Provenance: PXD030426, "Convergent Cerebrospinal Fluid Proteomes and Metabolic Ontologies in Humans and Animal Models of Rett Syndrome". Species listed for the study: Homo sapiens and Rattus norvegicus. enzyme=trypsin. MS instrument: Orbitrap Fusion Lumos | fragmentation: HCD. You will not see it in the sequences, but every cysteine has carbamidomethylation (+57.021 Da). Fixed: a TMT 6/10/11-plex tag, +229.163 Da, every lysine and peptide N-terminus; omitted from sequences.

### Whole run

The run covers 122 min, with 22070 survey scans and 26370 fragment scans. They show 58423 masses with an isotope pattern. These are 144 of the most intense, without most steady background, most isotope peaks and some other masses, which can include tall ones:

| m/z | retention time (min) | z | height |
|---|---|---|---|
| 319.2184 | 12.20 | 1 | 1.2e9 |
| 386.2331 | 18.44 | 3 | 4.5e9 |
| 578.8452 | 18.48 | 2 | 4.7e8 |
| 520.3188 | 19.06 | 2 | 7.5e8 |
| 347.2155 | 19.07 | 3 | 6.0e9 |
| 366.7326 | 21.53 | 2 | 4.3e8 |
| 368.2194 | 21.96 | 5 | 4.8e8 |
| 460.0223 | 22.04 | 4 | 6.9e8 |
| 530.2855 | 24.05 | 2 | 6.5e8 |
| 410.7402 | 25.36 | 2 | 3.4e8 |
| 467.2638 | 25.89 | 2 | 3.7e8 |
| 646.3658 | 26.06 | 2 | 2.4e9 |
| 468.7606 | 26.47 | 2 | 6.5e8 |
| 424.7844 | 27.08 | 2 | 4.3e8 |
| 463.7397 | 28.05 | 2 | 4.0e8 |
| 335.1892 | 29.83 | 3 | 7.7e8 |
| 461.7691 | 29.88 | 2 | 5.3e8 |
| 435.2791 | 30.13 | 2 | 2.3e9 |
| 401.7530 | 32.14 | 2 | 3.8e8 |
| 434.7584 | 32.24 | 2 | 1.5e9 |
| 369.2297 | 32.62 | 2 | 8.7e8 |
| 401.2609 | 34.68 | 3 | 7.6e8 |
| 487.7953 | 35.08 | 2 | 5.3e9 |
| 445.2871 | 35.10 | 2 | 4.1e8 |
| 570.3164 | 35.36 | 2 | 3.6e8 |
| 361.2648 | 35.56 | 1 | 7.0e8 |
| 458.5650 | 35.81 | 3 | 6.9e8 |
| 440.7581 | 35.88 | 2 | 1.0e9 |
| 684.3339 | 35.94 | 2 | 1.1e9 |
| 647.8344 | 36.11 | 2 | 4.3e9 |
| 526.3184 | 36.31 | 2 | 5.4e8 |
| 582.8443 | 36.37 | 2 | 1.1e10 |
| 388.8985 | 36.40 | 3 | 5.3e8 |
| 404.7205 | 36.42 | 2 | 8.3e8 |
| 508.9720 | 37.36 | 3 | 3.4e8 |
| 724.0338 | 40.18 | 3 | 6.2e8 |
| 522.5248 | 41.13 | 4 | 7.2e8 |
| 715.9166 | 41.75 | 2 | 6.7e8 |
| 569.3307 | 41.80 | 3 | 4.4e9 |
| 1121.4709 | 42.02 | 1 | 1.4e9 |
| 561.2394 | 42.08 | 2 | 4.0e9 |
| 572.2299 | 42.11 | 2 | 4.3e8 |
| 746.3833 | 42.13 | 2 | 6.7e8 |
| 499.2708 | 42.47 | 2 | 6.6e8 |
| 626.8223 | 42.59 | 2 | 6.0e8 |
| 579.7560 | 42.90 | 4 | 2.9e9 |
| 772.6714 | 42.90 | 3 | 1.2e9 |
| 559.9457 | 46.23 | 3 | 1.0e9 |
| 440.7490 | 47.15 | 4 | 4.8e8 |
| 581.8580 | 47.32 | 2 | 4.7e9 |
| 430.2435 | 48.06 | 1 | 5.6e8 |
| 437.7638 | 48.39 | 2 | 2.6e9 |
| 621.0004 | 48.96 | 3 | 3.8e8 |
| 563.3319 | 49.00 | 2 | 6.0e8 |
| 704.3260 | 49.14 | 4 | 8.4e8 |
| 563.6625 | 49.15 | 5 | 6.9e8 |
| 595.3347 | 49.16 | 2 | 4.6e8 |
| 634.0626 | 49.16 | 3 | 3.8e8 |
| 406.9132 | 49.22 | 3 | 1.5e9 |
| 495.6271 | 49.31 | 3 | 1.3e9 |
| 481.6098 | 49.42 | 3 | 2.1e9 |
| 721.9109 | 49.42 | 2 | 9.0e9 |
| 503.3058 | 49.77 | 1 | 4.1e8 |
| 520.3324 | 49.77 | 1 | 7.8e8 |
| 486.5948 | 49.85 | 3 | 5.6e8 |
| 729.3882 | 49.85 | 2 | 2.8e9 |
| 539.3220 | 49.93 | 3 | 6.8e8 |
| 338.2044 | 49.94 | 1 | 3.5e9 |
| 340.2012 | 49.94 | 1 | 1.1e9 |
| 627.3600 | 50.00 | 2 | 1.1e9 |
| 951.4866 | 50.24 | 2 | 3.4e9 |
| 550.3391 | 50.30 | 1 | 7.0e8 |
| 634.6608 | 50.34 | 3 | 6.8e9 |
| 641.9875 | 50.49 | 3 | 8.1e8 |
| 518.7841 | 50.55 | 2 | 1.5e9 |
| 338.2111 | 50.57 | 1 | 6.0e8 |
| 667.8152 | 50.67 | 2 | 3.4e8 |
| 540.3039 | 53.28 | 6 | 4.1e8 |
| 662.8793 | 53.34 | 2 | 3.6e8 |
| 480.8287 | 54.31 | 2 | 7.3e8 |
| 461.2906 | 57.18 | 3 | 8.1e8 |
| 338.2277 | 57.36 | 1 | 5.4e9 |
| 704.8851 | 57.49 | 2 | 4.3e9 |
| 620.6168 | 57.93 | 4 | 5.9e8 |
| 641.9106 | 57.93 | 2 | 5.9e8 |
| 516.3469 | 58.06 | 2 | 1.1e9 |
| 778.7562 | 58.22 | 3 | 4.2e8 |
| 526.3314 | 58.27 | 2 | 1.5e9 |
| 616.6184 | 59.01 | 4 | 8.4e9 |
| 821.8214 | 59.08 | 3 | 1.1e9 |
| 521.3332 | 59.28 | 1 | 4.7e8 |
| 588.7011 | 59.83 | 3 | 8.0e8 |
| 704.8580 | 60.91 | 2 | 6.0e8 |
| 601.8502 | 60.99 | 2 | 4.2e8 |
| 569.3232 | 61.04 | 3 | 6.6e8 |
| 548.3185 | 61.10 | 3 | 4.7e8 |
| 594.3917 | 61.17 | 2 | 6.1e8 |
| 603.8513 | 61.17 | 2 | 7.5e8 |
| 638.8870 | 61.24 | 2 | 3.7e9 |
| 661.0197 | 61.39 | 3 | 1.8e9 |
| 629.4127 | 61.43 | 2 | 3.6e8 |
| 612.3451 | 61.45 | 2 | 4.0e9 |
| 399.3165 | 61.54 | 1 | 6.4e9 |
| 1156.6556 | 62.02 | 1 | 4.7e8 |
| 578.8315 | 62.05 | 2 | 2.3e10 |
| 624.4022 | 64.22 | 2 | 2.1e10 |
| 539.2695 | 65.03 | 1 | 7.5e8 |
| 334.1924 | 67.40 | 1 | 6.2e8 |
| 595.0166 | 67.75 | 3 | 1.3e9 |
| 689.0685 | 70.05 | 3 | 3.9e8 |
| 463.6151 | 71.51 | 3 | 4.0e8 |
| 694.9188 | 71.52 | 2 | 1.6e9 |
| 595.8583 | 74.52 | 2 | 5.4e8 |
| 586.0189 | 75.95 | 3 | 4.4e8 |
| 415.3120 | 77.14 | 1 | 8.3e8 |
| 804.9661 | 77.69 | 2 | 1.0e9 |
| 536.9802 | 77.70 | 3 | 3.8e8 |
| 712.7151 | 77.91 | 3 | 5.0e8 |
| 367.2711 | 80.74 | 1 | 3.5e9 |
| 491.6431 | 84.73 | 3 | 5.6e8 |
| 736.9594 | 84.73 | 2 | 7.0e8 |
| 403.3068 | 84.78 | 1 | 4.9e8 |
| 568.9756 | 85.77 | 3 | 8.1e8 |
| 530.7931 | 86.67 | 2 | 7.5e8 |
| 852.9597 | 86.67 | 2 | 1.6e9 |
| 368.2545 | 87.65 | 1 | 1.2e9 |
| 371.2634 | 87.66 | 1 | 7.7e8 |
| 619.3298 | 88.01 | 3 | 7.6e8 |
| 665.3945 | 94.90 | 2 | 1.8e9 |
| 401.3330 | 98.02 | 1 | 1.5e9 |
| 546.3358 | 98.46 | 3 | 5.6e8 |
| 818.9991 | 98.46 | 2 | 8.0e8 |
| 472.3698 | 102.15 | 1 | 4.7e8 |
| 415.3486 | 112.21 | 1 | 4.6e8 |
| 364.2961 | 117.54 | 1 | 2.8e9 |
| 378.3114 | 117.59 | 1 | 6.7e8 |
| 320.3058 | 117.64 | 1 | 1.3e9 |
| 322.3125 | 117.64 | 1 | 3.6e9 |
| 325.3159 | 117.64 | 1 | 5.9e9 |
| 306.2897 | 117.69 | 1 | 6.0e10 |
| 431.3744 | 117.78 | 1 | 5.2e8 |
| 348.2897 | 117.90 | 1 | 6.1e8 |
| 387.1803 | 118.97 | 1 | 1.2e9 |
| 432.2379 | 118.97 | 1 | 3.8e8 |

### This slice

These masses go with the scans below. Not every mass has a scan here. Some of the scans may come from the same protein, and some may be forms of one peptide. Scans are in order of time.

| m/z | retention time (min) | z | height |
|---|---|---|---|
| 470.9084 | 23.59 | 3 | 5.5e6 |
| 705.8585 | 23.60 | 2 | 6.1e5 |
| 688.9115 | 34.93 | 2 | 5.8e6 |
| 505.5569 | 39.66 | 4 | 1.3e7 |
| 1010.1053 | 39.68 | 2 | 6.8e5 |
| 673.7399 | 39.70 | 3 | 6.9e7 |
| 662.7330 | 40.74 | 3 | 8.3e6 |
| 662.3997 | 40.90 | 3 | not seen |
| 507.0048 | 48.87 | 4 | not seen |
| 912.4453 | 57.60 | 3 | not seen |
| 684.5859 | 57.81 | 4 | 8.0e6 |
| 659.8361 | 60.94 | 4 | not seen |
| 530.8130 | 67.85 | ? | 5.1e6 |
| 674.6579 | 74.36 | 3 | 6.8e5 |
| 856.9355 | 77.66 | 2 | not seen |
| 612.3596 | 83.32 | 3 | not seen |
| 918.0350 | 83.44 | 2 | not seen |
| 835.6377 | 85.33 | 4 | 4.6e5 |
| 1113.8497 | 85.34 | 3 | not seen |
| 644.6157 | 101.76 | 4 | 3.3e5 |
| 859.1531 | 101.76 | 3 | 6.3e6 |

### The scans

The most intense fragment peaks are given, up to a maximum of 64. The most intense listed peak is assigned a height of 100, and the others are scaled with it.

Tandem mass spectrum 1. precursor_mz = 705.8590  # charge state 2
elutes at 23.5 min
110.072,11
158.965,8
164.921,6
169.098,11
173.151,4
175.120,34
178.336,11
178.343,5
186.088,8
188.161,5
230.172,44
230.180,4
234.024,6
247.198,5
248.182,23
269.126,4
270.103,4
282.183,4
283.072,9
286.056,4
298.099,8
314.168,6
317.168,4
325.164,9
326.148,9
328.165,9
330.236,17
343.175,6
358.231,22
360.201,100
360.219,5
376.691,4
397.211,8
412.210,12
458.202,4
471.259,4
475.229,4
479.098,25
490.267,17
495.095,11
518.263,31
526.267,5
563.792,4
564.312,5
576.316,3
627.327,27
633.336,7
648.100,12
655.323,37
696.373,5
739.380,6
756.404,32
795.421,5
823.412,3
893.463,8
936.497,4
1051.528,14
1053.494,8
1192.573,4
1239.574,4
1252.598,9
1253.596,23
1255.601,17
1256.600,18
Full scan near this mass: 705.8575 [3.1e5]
ID: QCHPALDGQR [high, 99%]
Fragment assignments:
| m/z | ion |
|---|---|
| 110.07 | imm(H) |
| 169.10 | internal-PA |
| 175.12 | y1+ |
| 186.09 | internal-GQ |
| 230.17 | tag ion |
| 270.10 | internal-CH-CO |
| 282.18 | internal-PAL |
| 298.10 | internal-CH |
| 330.24 | a1+ |
| 343.18 | y3-NH3+ |
| 358.23 | b1+ |
| 360.20 | y3+ |
| 397.21 | internal-PALD |
| 412.21 | b5++ |
| 458.20 | y4-NH3+ |
| 475.23 | y4+ |
| 490.27 | a2+ |
| 518.26 | b2+ |
| 526.27 | b7++ |
| 627.33 | a3+ |
| 655.32 | b3+ |
| 739.38 | y7-NH3+ |
| 756.40 | y7+ |
| 795.42 | a5+ |
| 823.41 | b5+ |
| 893.46 | y8+ |
| 936.50 | b6+ |
| 1051.53 | b7+ |
| 1053.49 | y9+ |

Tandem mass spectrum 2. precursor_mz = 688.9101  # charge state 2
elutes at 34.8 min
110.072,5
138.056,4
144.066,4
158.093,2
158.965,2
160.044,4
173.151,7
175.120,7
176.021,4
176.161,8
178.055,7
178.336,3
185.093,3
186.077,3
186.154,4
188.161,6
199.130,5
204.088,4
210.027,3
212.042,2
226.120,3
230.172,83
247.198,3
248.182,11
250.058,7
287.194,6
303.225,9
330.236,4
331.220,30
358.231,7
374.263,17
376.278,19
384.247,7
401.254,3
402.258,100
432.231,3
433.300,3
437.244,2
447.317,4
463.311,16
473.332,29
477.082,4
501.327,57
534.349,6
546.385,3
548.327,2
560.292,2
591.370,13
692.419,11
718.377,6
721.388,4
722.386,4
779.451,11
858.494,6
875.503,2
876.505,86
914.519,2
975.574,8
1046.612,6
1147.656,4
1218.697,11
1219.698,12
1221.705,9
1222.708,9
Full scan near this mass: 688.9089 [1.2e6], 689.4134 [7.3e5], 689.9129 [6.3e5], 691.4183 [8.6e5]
ID: TAVPSTGASK [high, 99%]
Fragment assignments:
| m/z | ion |
|---|---|
| 185.09 | internal-PS |
| 230.17 | tag ion |
| 303.23 | a1+ |
| 331.22 | b1+ |
| 374.26 | a2+ |
| 376.28 | y1+ |
| 384.25 | b2-H2O+ |
| 402.26 | b2+ |
| 463.31 | y2+ |
| 473.33 | a3+ |
| 501.33 | b3+ |
| 534.35 | y3+ |
| 591.37 | y4+ |
| 692.42 | y5+ |
| 779.45 | y6+ |
| 858.49 | y7-H2O+ |
| 876.51 | y7+ |
| 914.52 | b8+ |
| 975.57 | y8+ |
| 1046.61 | y9+ |

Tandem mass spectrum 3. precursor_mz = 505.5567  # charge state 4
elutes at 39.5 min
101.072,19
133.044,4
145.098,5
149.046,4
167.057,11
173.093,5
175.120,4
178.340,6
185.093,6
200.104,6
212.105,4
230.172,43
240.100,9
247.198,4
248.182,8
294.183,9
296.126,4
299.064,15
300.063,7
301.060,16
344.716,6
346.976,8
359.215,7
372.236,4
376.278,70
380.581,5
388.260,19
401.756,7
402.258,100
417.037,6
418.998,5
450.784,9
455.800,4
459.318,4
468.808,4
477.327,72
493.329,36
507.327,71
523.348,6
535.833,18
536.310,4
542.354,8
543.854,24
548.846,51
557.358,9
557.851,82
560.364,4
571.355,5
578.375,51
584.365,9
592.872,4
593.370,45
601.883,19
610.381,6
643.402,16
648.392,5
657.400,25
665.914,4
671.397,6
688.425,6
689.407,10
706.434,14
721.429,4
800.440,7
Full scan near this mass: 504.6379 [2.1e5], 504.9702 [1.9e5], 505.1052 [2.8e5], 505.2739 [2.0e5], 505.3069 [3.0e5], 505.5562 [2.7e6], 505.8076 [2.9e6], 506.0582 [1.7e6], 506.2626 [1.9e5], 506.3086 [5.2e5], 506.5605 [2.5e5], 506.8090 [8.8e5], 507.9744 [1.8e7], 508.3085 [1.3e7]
ID: ESKPLTAQQTTK [high, 99%]
Fragment assignments:
| m/z | ion |
|---|---|
| 101.07 | imm(Q) |
| 145.10 | internal-TA-CO |
| 173.09 | internal-TA |
| 200.10 | internal-AQ |
| 230.17 | tag ion |
| 344.72 | y4-H2O++ |
| 359.22 | b1+ |
| 376.28 | y1+ |
| 402.26 | b3++ |
| 450.78 | b4++ |
| 459.32 | y2-H2O+ |
| 477.33 | y2+ |
| 507.33 | b5++ |
| 542.35 | internal-SKP |
| 548.85 | b6-H2O++ |
| 557.85 | b6++ |
| 560.36 | y3-H2O+ |
| 578.38 | y3+ |
| 584.37 | b7-H2O++ |
| 593.37 | b7++ |
| 648.39 | b8-H2O++ |
| 657.40 | b8++ |
| 688.43 | y4-H2O+ |
| 689.41 | y4-NH3+ |
| 706.43 | y4+ |
| 721.43 | b9++ |

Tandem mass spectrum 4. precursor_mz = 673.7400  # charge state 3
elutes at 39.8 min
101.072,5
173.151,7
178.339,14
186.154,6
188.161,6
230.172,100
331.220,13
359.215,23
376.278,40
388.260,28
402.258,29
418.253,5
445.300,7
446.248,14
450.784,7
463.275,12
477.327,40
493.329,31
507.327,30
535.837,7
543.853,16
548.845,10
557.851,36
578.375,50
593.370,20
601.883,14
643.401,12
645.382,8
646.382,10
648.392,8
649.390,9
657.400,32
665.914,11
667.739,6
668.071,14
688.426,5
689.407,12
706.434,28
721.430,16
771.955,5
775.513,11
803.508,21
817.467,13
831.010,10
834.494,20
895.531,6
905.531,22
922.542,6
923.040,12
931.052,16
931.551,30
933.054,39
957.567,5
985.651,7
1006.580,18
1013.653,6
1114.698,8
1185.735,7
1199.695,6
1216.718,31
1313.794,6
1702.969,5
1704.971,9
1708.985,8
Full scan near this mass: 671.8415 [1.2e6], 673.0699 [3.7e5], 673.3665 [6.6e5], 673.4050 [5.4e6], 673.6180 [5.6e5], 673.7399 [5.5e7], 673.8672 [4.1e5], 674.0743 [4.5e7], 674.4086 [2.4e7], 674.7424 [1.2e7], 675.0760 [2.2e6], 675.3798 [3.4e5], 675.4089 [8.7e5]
The same neutral mass as scan 3, at another charge and at about the same time. Shared peaks include that scan's b6++, b7++, b8++, b9++, y1+, y2+, y3+ and y4+.
ID: ESKPLTAQQTTK [high, 99%]
Fragment assignments:
| m/z | ion |
|---|---|
| 101.07 | imm(Q) |
| 230.17 | tag ion |
| 331.22 | a1+ |
| 359.22 | b1+ |
| 376.28 | y1+ |
| 402.26 | b3++ |
| 418.25 | a2+ |
| 445.30 | internal-SK |
| 446.25 | b2+ |
| 450.78 | b4++ |
| 477.33 | y2+ |
| 507.33 | b5++ |
| 548.85 | b6-H2O++ |
| 557.85 | b6++ |
| 578.38 | y3+ |
| 593.37 | b7++ |
| 648.39 | b8-H2O++ |
| 657.40 | b8++ |
| 667.74 | prec-H2O+++ |
| 668.07 | prec-NH3+++ |
| 688.43 | y4-H2O+ |
| 689.41 | y4-NH3+ |
| 706.43 | y4+ |
| 721.43 | b9++ |
| 771.96 | b10++ |
| 775.51 | a3+ |
| 803.51 | b3+ |
| 817.47 | y5-NH3+ |
| 831.01 | y11++ |
| 834.49 | y5+ |
| 905.53 | y6+ |
| 985.65 | a5+ |
| 1006.58 | y7+ |
| 1013.65 | b5+ |
| 1114.70 | b6+ |
| 1185.74 | b7+ |
| 1199.70 | y9-NH3+ |
| 1216.72 | y9+ |
| 1313.79 | b8+ |

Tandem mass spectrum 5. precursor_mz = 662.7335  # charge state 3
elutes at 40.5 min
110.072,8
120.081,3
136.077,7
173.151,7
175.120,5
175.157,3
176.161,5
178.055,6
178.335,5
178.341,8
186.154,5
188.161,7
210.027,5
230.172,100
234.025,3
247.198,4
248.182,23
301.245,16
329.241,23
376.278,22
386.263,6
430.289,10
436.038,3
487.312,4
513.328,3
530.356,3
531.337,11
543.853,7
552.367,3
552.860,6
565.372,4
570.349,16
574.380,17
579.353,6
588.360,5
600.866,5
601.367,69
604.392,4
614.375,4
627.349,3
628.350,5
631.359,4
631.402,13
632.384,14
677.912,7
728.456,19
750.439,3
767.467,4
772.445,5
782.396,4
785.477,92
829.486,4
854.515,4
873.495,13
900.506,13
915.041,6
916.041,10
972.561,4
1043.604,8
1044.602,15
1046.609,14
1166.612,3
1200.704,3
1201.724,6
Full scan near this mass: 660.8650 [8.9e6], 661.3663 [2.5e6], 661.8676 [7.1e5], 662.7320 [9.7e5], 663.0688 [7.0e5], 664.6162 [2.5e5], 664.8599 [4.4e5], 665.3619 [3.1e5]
ID: VTTTPKN(+0.98)GPGPTK [high, 99%]
Fragment assignments:
| m/z | ion |
|---|---|
| 230.17 | tag ion |
| 301.25 | a1+ |
| 329.24 | b1+ |
| 376.28 | y1+ |
| 430.29 | b2+ |
| 513.33 | b3-H2O+ |
| 531.34 | b3+ |
| 543.85 | b6++ |
| 570.35 | internal-PKN(+0.98) |
| 574.38 | y3+ |
| 601.37 | b7++ |
| 604.39 | a4+ |
| 614.38 | b4-H2O+ |
| 631.40 | y4+ |
| 632.38 | b4+ |
| 677.91 | y9++ |
| 728.46 | y5+ |
| 767.47 | y6-H2O+ |
| 785.48 | y6+ |
| 829.49 | y12++ |
| 900.51 | y7+ |
| 1201.72 | b7+ |

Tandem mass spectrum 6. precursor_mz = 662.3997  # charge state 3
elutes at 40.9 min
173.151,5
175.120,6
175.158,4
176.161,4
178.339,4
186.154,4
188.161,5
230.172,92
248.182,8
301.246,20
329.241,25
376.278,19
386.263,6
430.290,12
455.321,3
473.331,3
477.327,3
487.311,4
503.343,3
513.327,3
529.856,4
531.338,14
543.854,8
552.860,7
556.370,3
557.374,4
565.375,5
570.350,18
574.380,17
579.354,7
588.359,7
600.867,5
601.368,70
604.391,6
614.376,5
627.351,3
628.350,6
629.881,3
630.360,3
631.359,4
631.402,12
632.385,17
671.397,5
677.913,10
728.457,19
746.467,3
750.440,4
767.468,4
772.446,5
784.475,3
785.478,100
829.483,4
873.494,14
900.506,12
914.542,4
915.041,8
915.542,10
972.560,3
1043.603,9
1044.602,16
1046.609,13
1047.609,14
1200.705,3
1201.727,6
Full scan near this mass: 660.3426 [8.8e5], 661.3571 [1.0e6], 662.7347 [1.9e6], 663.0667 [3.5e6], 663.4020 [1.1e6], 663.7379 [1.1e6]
Compared with scan 5, this peptide measures about 1.00 Da lighter. Shared peaks include scan 5's b3+, b4+, b6++, y1+, y3+, y4+, y5+ and y6+.
ID: VTTTPKNGPGPTK [fairly high, 90%]
Fragment assignments:
| m/z | ion |
|---|---|
| 230.17 | tag ion |
| 301.25 | a1+ |
| 329.24 | b1+ |
| 376.28 | y1+ |
| 430.29 | b2+ |
| 455.32 | internal-PK |
| 477.33 | y2+ |
| 503.34 | a3+ |
| 513.33 | b3-H2O+ |
| 531.34 | b3+ |
| 543.85 | b6++ |
| 556.37 | y3-H2O+ |
| 574.38 | y3+ |
| 604.39 | a4+ |
| 614.38 | b4-H2O+ |
| 631.40 | y4+ |
| 632.39 | b4+ |
| 677.91 | b9++ |
| 728.46 | y5+ |
| 767.47 | y6-H2O+ |
| 785.48 | y6+ |

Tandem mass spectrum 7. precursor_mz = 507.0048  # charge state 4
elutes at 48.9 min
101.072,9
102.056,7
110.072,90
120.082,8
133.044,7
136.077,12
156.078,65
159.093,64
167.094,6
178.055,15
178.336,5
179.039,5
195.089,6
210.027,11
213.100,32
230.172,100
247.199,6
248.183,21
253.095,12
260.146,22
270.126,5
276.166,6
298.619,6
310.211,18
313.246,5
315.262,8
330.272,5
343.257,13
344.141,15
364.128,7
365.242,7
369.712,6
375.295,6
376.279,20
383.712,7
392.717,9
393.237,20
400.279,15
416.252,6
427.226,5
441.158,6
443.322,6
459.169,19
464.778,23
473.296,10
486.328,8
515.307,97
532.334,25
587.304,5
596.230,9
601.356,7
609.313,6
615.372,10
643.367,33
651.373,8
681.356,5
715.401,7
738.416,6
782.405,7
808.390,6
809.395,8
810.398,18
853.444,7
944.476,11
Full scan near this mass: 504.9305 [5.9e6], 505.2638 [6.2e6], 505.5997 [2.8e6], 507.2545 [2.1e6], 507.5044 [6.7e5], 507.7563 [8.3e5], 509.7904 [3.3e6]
ID: IGDQWDKQHDMGH [high, 99%]
Fragment assignments:
| m/z | ion |
|---|---|
| 101.07 | imm(Q) |
| 110.07 | imm(H) |
| 156.08 | y1+ |
| 159.09 | imm(W) |
| 195.09 | y2-H2O+ |
| 213.10 | y2+ |
| 230.17 | tag ion |
| 253.10 | internal-HD |
| 298.62 | y5++ |
| 315.26 | a1+ |
| 343.26 | b1+ |
| 344.14 | y3+ |
| 400.28 | b2+ |
| 441.16 | y4-H2O+ |
| 459.17 | y4+ |
| 473.30 | internal-DK |
| 486.33 | internal-KQ |
| 515.31 | b3+ |
| 596.23 | y5+ |
| 601.36 | internal-DKQ |
| 615.37 | a4+ |
| 643.37 | b4+ |
| 651.37 | b7++ |
| 715.40 | b8++ |
| 738.42 | internal-DKQH |
| 944.48 | b6+ |

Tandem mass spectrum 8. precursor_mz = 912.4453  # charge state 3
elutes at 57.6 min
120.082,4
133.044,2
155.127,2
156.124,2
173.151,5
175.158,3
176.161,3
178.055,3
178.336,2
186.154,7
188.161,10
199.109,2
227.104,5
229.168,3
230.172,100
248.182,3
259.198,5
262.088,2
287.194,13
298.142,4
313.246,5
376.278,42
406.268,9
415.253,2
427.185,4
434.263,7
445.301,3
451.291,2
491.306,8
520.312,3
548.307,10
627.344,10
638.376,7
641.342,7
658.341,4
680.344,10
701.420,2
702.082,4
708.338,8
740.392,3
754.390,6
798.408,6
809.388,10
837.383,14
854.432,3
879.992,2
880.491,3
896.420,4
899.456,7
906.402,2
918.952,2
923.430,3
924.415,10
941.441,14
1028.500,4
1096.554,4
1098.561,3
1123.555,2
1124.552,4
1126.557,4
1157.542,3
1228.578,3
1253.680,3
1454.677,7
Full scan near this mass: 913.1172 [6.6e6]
ID: GFNCESKPEAEETCFDK [high, 99%]
Fragment assignments:
| m/z | ion |
|---|---|
| 120.08 | imm(F) |
| 133.04 | imm(C(cam)) |
| 199.11 | internal-PE-CO |
| 227.10 | internal-PE |
| 230.17 | tag ion |
| 259.20 | a1+ |
| 262.09 | internal-TC |
| 287.19 | b1+ |
| 298.14 | internal-PEA |
| 376.28 | y1+ |
| 406.27 | a2+ |
| 427.19 | internal-PEAE |
| 434.26 | b2+ |
| 445.30 | internal-SK |
| 491.31 | y2+ |
| 520.31 | a3+ |
| 548.31 | b3+ |
| 638.38 | y3+ |
| 641.34 | b7++ |
| 680.34 | a4+ |
| 708.34 | b4+ |
| 754.39 | b9++ |
| 798.41 | y4+ |
| 809.39 | a5+ |
| 837.38 | b5+ |
| 854.43 | b11++ |
| 896.42 | a6+ |
| 899.46 | y5+ |
| 906.40 | b6-H2O+ |
| 918.95 | b12++ |
| 924.42 | b6+ |
| 1028.50 | y6+ |
| 1157.54 | y7+ |
| 1228.58 | y8+ |
| 1454.68 | y10+ |

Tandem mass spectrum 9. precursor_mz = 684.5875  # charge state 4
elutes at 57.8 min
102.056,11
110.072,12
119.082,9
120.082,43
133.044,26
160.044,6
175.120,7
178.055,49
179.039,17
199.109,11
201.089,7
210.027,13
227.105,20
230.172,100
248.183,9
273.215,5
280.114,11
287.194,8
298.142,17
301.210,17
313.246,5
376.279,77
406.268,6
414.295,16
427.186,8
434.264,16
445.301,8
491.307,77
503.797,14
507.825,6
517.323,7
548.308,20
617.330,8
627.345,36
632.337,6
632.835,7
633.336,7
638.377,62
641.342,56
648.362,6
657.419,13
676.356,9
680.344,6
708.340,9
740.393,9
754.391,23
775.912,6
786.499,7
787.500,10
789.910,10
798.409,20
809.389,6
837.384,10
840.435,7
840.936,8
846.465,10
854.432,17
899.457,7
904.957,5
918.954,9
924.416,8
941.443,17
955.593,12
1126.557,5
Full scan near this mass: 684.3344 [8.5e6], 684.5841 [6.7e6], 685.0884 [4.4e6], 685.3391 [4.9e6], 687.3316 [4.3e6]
The same neutral mass as scan 8, in a different charge state and at about the same time. Shared peaks include scan 8's b9++, b11++, b12++, y1+, y2+, y3+, y4+ and y5+.
ID: GFNCESKPEAEETCFDK [high, 99%]
Fragment assignments:
| m/z | ion |
|---|---|
| 102.06 | imm(E) |
| 120.08 | imm(F) |
| 133.04 | imm(C(cam)) |
| 199.11 | internal-PE-CO |
| 201.09 | internal-EA |
| 227.11 | internal-PE |
| 230.17 | tag ion |
| 287.19 | b1+ |
| 298.14 | internal-PEA |
| 376.28 | y1+ |
| 406.27 | a2+ |
| 427.19 | internal-PEAE |
| 434.26 | b2+ |
| 445.30 | internal-SK |
| 491.31 | y2+ |
| 548.31 | b3+ |
| 632.34 | b7-H2O++ |
| 632.84 | b7-NH3++ |
| 633.34 | b7-NH3++ 13C |
| 638.38 | y3+ |
| 641.34 | b7++ |
| 680.34 | a4+ |
| 708.34 | b4+ |
| 754.39 | b9++ |
| 789.91 | b10++ |
| 798.41 | y4+ |
| 809.39 | a5+ |
| 837.38 | b5+ |
| 854.43 | b11++ |
| 899.46 | y5+ |
| 918.95 | b12++ |
| 924.42 | b6+ |

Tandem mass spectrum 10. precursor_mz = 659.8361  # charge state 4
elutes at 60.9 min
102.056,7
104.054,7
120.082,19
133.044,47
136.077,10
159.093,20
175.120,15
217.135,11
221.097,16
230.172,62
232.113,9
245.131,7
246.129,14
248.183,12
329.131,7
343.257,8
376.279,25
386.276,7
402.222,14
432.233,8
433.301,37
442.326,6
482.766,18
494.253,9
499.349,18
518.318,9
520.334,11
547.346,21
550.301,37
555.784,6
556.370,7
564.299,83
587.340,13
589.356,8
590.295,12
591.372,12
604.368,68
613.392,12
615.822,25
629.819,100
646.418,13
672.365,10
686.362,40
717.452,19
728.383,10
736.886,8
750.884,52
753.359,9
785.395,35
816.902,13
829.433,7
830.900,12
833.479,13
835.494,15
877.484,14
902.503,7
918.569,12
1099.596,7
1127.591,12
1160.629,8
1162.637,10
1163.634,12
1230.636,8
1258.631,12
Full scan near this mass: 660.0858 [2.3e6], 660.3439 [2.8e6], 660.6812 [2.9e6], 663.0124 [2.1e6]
ID: RPHETGGYMLECVCLGNGK [high, 99%]
Fragment assignments:
| m/z | ion |
|---|---|
| 102.06 | imm(E) |
| 104.05 | imm(M) |
| 133.04 | imm(C(cam)) |
| 136.08 | imm(Y) |
| 230.17 | tag ion |
| 376.28 | y1+ |
| 386.28 | b1+ |
| 433.30 | y2+ |
| 482.77 | b7++ |
| 547.35 | y3+ |
| 555.78 | b8-NH3++ |
| 564.30 | b8++ |
| 587.34 | y4-NH3+ |
| 604.37 | y4+ |
| 629.82 | b9++ |
| 686.36 | b10++ |
| 717.45 | y5+ |
| 750.88 | b11++ |
| 830.90 | b12++ |
| 877.48 | y6+ |
| 1099.60 | a8+ |
| 1127.59 | b8+ |
| 1230.64 | a9+ |
| 1258.63 | b9+ |

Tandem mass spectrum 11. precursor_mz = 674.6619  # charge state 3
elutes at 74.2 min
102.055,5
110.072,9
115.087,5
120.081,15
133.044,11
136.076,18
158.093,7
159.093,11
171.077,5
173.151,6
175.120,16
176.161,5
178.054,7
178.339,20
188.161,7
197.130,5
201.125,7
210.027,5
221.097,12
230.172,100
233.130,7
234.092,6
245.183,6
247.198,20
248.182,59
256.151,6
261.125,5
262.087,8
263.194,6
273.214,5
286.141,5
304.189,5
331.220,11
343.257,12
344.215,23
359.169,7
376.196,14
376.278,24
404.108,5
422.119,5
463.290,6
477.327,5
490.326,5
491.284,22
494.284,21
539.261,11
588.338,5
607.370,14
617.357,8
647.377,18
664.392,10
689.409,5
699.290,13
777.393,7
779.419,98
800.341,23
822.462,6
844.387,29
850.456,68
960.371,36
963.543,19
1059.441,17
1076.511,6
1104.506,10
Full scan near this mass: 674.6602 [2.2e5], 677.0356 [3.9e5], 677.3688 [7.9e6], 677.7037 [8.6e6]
ID: TYLGN(+0.98)ALVCTCYGGSR [high, 99%]
Fragment assignments:
| m/z | ion |
|---|---|
| 133.04 | imm(C(cam)) |
| 136.08 | imm(Y) |
| 158.09 | y1-NH3+ |
| 175.12 | y1+ |
| 230.17 | tag ion |
| 234.09 | internal-CT-CO |
| 262.09 | internal-CT |
| 286.14 | internal-LGN(+0.98) |
| 331.22 | b1+ |
| 359.17 | y4-NH3+ |
| 376.20 | y4+ |
| 404.11 | internal-CTC-H2O |
| 422.12 | internal-CTC |
| 494.28 | b2+ |
| 539.26 | y5+ |
| 607.37 | b3+ |
| 664.39 | b4+ |
| 699.29 | y6+ |
| 779.42 | b5+ |
| 800.34 | y7+ |
| 822.46 | a6+ |
| 850.46 | b6+ |
| 960.37 | y8+ |
| 963.54 | b7+ |
| 1059.44 | y9+ |

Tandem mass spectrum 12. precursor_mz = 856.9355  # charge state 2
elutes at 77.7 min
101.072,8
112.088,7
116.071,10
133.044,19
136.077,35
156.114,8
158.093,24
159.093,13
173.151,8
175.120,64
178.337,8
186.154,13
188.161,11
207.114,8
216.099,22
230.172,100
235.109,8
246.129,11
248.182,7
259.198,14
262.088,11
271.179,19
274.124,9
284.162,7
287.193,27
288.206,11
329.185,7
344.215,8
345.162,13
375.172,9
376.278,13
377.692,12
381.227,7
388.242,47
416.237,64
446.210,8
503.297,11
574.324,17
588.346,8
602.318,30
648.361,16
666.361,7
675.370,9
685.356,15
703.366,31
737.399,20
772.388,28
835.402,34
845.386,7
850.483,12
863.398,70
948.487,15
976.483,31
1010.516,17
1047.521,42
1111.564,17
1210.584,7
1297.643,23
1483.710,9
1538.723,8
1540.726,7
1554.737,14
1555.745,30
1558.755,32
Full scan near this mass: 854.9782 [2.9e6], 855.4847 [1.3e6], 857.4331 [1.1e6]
ID: GEWTCIAYSQLR [high, 99%]
Fragment assignments:
| m/z | ion |
|---|---|
| 101.07 | imm(Q) |
| 112.09 | imm(R-NH3) |
| 133.04 | imm(C(cam)) |
| 136.08 | imm(Y) |
| 158.09 | y1-NH3+ |
| 159.09 | imm(W) |
| 175.12 | y1+ |
| 207.11 | internal-AY-CO |
| 216.10 | internal-SQ |
| 230.17 | tag ion |
| 235.11 | internal-AY |
| 246.13 | internal-CI-CO |
| 259.20 | a1+ |
| 262.09 | internal-TC |
| 271.18 | y2-NH3+ |
| 274.12 | internal-CI |
| 287.19 | b1+ |
| 288.21 | y2+ |
| 329.19 | internal-SQL |
| 345.16 | internal-CIA |
| 375.17 | internal-TCI |
| 388.24 | a2+ |
| 416.24 | b2+ |
| 446.21 | internal-TCIA |
| 503.30 | y4+ |
| 574.32 | a3+ |
| 602.32 | b3+ |
| 666.36 | y5+ |
| 675.37 | a4+ |
| 685.36 | b4-H2O+ |
| 703.37 | b4+ |
| 737.40 | y6+ |
| 835.40 | a5+ |
| 845.39 | b5-H2O+ |
| 850.48 | y7+ |
| 863.40 | b5+ |
| 948.49 | a6+ |
| 976.48 | b6+ |
| 1010.52 | y8+ |
| 1047.52 | b7+ |
| 1111.56 | y9+ |
| 1210.58 | b8+ |
| 1297.64 | y10+ |

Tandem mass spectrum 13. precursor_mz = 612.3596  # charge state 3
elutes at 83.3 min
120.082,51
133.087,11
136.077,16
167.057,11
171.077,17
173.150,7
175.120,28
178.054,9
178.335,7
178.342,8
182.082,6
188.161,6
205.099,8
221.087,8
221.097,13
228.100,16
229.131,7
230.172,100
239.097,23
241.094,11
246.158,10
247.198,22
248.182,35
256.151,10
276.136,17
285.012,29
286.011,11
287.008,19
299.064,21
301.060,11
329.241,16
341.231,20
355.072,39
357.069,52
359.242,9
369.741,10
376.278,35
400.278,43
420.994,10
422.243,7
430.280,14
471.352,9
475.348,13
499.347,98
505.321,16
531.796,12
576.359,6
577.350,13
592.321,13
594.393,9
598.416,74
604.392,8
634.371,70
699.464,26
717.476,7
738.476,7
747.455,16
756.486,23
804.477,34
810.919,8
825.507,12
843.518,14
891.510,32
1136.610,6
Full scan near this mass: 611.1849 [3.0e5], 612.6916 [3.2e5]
ID: VAVVTGSTSGIGFAIAR [high, 99%]
Fragment assignments:
| m/z | ion |
|---|---|
| 120.08 | imm(F) |
| 175.12 | y1+ |
| 205.10 | internal-GF |
| 229.13 | y2-NH3+ |
| 230.17 | tag ion |
| 246.16 | y2+ |
| 276.14 | internal-GFA |
| 329.24 | b1+ |
| 341.23 | y3-H2O+ |
| 359.24 | y3+ |
| 400.28 | b2+ |
| 430.28 | y4+ |
| 471.35 | a3+ |
| 499.35 | b3+ |
| 577.35 | y5+ |
| 598.42 | b4+ |
| 634.37 | y6+ |
| 699.46 | b5+ |
| 738.48 | b6-H2O+ |
| 747.46 | y7+ |
| 756.49 | b6+ |
| 804.48 | y8+ |
| 825.51 | b7-H2O+ |
| 843.52 | b7+ |
| 891.51 | y9+ |
| 1136.61 | y12+ |

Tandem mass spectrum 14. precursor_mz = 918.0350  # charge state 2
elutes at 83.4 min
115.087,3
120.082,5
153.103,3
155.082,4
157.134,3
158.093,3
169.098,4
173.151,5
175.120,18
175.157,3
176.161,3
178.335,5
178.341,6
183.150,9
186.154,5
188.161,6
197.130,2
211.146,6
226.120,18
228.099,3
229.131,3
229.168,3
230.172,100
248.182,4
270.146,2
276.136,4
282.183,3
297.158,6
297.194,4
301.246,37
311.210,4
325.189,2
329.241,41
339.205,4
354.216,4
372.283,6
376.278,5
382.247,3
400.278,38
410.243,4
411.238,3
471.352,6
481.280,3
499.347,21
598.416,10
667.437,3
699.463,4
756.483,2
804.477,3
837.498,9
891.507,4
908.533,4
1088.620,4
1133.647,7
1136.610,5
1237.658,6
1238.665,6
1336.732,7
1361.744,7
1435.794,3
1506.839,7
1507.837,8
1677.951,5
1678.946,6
Same neutral mass as scan 13, at another charge and at about the same time. Shared peaks include that scan's b3+, b4+, b5+, b6+, y1+, y8+, y9+ and y12+.
ID: VAVVTGSTSGIGFAIAR [high, 99%]
Fragment assignments:
| m/z | ion |
|---|---|
| 120.08 | imm(F) |
| 158.09 | y1-NH3+ |
| 175.12 | y1+ |
| 229.13 | y2-NH3+ |
| 230.17 | tag ion |
| 276.14 | internal-GFA |
| 301.25 | a1+ |
| 329.24 | b1+ |
| 372.28 | a2+ |
| 400.28 | b2+ |
| 471.35 | a3+ |
| 499.35 | b3+ |
| 598.42 | b4+ |
| 699.46 | b5+ |
| 756.48 | b6+ |
| 804.48 | y8+ |
| 891.51 | y9+ |
| 1088.62 | b10+ |
| 1136.61 | y12+ |
| 1237.66 | y13+ |
| 1238.67 | y13+ 13C |
| 1336.73 | y14+ |
| 1435.79 | y15+ |
| 1506.84 | y16+ |
| 1507.84 | y16+ 13C |

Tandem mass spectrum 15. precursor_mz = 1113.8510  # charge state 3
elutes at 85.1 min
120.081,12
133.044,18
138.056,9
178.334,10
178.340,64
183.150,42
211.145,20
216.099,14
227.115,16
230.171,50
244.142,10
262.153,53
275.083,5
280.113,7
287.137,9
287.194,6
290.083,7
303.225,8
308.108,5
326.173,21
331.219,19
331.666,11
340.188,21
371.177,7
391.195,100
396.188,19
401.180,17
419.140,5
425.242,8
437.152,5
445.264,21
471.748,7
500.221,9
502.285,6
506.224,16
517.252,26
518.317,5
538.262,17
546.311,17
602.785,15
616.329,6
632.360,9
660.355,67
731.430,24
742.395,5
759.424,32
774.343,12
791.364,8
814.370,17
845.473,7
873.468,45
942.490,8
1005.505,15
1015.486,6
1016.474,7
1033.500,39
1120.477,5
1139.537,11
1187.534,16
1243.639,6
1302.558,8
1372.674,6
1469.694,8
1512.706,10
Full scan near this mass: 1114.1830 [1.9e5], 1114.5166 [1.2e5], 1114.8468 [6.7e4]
ID: TNTNVNCPIECFMPLDVQADREDSRE [high, 99%]
Fragment assignments:
| m/z | ion |
|---|---|
| 120.08 | imm(F) |
| 133.04 | imm(C(cam)) |
| 183.15 | internal-PI-CO |
| 211.15 | internal-PI |
| 216.10 | internal-NT |
| 230.17 | tag ion |
| 244.14 | internal-SR |
| 275.08 | internal-NC |
| 280.11 | internal-CF-CO |
| 287.14 | y2-NH3+ |
| 290.08 | internal-EC |
| 303.23 | a1+ |
| 308.11 | internal-CF |
| 326.17 | internal-PLD |
| 331.22 | b1+ |
| 340.19 | internal-PIE |
| 371.18 | internal-CPI |
| 391.20 | y3+ |
| 396.19 | y6++ |
| 401.18 | internal-DRE |
| 419.14 | internal-ECF-H2O |
| 425.24 | internal-PLDV |
| 437.15 | internal-ECF |
| 445.26 | b2+ |
| 500.22 | internal-CPIE |
| 506.22 | y4+ |
| 518.32 | a3+ |
| 546.31 | b3+ |
| 602.79 | y10++ |
| 632.36 | a4+ |
| 660.36 | b4+ |
| 731.43 | a5+ |
| 742.40 | b5-NH3+ |
| 759.42 | b5+ |
| 774.34 | y6-NH3+ |
| 791.36 | y6+ |
| 845.47 | a6+ |
| 873.47 | b6+ |
| 1005.51 | a7+ |
| 1015.49 | b7-H2O+ |
| 1016.47 | b7-NH3+ |
| 1033.50 | b7+ |
| 1187.53 | y10-NH3+ |
| 1243.64 | b9+ |
| 1302.56 | y11-NH3+ |
| 1372.67 | b10+ |
| 1512.71 | y13-NH3+ |

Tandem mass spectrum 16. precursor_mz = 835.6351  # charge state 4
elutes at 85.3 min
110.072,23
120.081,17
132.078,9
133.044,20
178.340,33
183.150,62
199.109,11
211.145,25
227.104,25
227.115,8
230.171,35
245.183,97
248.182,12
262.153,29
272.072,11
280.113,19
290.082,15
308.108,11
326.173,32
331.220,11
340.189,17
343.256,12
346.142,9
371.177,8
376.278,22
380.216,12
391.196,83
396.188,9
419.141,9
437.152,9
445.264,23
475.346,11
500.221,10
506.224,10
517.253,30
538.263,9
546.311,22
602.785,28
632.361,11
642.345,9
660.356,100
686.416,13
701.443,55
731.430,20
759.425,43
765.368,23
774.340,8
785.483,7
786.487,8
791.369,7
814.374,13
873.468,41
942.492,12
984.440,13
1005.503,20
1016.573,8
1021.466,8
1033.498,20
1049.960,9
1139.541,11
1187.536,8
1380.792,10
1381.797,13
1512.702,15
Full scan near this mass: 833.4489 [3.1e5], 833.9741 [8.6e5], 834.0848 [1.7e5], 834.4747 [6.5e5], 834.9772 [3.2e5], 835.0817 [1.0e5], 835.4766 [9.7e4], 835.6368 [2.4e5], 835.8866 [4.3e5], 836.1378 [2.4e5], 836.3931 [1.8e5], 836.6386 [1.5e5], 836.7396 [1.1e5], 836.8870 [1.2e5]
The same neutral mass as scan 15, at another charge and at about the same time. Recurring here: that scan's b5+, b6+, b7+, y3+, y4+, y6+, y6++ and y10++.
ID: TNTNVNCPIECFMPLDVQADREDSRE [high, 99%]
Fragment assignments:
| m/z | ion |
|---|---|
| 120.08 | imm(F) |
| 133.04 | imm(C(cam)) |
| 230.17 | tag ion |
| 326.17 | internal-PLD |
| 331.22 | b1+ |
| 340.19 | internal-PIE |
| 371.18 | internal-CPI |
| 391.20 | y3+ |
| 396.19 | y6++ |
| 419.14 | internal-ECF-H2O |
| 437.15 | internal-ECF |
| 445.26 | b2+ |
| 500.22 | internal-CPIE |
| 506.22 | y4+ |
| 546.31 | b3+ |
| 602.79 | y10++ |
| 632.36 | a4+ |
| 642.35 | b4-H2O+ |
| 660.36 | b4+ |
| 731.43 | a5+ |
| 759.43 | b5+ |
| 765.37 | y13++ |
| 774.34 | y6-NH3+ |
| 791.37 | y6+ |
| 873.47 | b6+ |
| 984.44 | y16++ |
| 1005.50 | a7+ |
| 1033.50 | b7+ |
| 1187.54 | y10-NH3+ |
| 1512.70 | y13-NH3+ |

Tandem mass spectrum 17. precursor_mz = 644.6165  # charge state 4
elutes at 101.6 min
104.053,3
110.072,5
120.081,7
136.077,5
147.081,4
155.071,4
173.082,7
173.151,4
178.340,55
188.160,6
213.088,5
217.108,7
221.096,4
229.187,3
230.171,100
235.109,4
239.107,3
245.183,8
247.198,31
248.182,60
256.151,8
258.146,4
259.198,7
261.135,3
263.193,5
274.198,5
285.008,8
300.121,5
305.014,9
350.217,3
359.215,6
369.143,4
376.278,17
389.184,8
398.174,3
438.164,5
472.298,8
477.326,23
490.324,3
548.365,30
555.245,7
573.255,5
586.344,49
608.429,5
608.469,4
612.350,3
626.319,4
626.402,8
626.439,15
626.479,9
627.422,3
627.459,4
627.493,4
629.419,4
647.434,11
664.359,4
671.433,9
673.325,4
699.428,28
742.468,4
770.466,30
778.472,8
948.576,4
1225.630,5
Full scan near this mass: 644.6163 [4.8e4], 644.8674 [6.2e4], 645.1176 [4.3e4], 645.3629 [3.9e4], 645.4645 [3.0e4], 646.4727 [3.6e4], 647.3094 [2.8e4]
ID: EINLAPDSSSVVVSGLMVATK [high, 99%]
Fragment assignments:
| m/z | ion |
|---|---|
| 104.05 | imm(M) |
| 230.17 | tag ion |
| 258.15 | internal-SGL |
| 300.12 | internal-PDS |
| 359.22 | b1+ |
| 376.28 | y1+ |
| 472.30 | b2+ |
| 477.33 | y2+ |
| 548.37 | y3+ |
| 573.26 | internal-PDSSSV |
| 586.34 | b3+ |
| 629.42 | y4-H2O+ |
| 647.43 | y4+ |
| 671.43 | a4+ |
| 699.43 | b4+ |
| 742.47 | a5+ |
| 770.47 | b5+ |
| 778.47 | y5+ |
| 948.58 | y7+ |
| 1225.63 | b10-H2O+ |

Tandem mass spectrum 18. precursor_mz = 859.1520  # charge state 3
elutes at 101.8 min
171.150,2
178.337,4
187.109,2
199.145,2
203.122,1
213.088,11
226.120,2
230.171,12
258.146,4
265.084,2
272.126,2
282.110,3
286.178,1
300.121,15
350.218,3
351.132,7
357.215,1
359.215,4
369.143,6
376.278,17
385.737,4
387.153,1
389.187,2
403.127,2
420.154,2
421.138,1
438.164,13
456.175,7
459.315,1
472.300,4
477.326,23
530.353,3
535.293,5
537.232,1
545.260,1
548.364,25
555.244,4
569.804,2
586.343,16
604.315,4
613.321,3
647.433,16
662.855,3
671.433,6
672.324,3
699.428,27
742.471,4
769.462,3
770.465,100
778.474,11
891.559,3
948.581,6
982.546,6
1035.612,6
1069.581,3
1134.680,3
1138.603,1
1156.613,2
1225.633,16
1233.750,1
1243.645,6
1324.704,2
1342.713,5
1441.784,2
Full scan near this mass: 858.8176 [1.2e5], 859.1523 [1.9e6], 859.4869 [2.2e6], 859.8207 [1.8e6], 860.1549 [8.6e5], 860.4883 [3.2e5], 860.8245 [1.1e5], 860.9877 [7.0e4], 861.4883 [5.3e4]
Same neutral mass as scan 17, at another charge and at about the same time. Recurring here: that scan's b4+, b5+, y1+, y2+, y3+, y4+, y5+ and y7+.
ID: EINLAPDSSSVVVSGLMVATK [high, 99%]
Fragment assignments:
| m/z | ion |
|---|---|
| 171.15 | internal-VV-CO |
| 187.11 | internal-SV |
| 199.15 | internal-VV |
| 213.09 | internal-PD |
| 230.17 | tag ion |
| 258.15 | internal-SGL |
| 282.11 | internal-PDS-H2O |
| 286.18 | internal-SVV |
| 300.12 | internal-PDS |
| 357.22 | internal-VSGL |
| 359.22 | b1+ |
| 376.28 | y1+ |
| 387.15 | internal-PDSS |
| 389.19 | internal-SGLM |
| 459.32 | y2-H2O+ |
| 472.30 | b2+ |
| 477.33 | y2+ |
| 530.35 | y3-H2O+ |
| 548.36 | y3+ |
| 586.34 | b3+ |
| 647.43 | y4+ |
| 671.43 | a4+ |
| 699.43 | b4+ |
| 742.47 | a5+ |
| 770.47 | b5+ |
| 778.47 | y5+ |
| 891.56 | y6+ |
| 948.58 | y7+ |
| 982.55 | b7+ |
| 1035.61 | y8+ |
| 1069.58 | b8+ |
| 1134.68 | y9+ |
| 1138.60 | b9-H2O+ |
| 1156.61 | b9+ |
| 1225.63 | b10-H2O+ |
| 1233.75 | y10+ |
| 1243.65 | b10+ |
| 1324.70 | b11-H2O+ |
| 1342.71 | b11+ |
| 1441.78 | b12+ |

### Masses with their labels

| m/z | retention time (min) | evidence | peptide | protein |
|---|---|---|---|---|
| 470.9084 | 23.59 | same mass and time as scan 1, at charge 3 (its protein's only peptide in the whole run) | QCHPALDGQR | IGFBP4 (rests on one peptide) |
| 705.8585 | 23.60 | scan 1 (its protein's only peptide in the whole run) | QCHPALDGQR | IGFBP4 (rests on one peptide) |
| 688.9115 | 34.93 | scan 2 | TAVPSTGASK | FN1 |
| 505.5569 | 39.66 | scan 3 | ESKPLTAQQTTK | FN1 |
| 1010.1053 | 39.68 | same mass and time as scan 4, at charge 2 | ESKPLTAQQTTK | FN1 |
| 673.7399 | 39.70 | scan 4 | ESKPLTAQQTTK | FN1 |
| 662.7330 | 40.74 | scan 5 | VTTTPKN(+0.98)GPGPTK | FN1 |
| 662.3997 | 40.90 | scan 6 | VTTTPKNGPGPTK | FN1 |
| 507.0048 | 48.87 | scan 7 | IGDQWDKQHDMGH | FN1 |
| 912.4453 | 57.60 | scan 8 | GFNCESKPEAEETCFDK | FN1 |
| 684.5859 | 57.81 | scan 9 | GFNCESKPEAEETCFDK | FN1 |
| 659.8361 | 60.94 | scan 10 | RPHETGGYMLECVCLGNGK | FN1 |
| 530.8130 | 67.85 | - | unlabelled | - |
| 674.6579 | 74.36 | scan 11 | TYLGN(+0.98)ALVCTCYGGSR | FN1 |
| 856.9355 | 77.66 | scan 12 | GEWTCIAYSQLR | FN1 |
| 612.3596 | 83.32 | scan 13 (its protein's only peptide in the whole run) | VAVVTGSTSGIGFAIAR | DHRS2 (rests on one peptide) |
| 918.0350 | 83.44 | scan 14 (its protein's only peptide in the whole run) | VAVVTGSTSGIGFAIAR | DHRS2 (rests on one peptide) |
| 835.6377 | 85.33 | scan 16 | TNTNVNCPIECFMPLDVQADREDSRE | FN1 |
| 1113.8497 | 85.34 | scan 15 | TNTNVNCPIECFMPLDVQADREDSRE | FN1 |
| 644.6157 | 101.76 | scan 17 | EINLAPDSSSVVVSGLMVATK | FN1 |
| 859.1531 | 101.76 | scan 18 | EINLAPDSSSVVVSGLMVATK | FN1 |

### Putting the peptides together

- Scans 2, 3, 4, 5, 6, 7, 8, 9, 10, 11, 12, 15, 16, 17 and 18: 10 peptides of Fibronectin (FN1, P02751, Homo sapiens). These scans cover residues 19-28, 68-100, 156-174, 480-492, 504-515, 985-996, 1665-1677, 1858-1878 and 2452-2477 of its 2477 residues.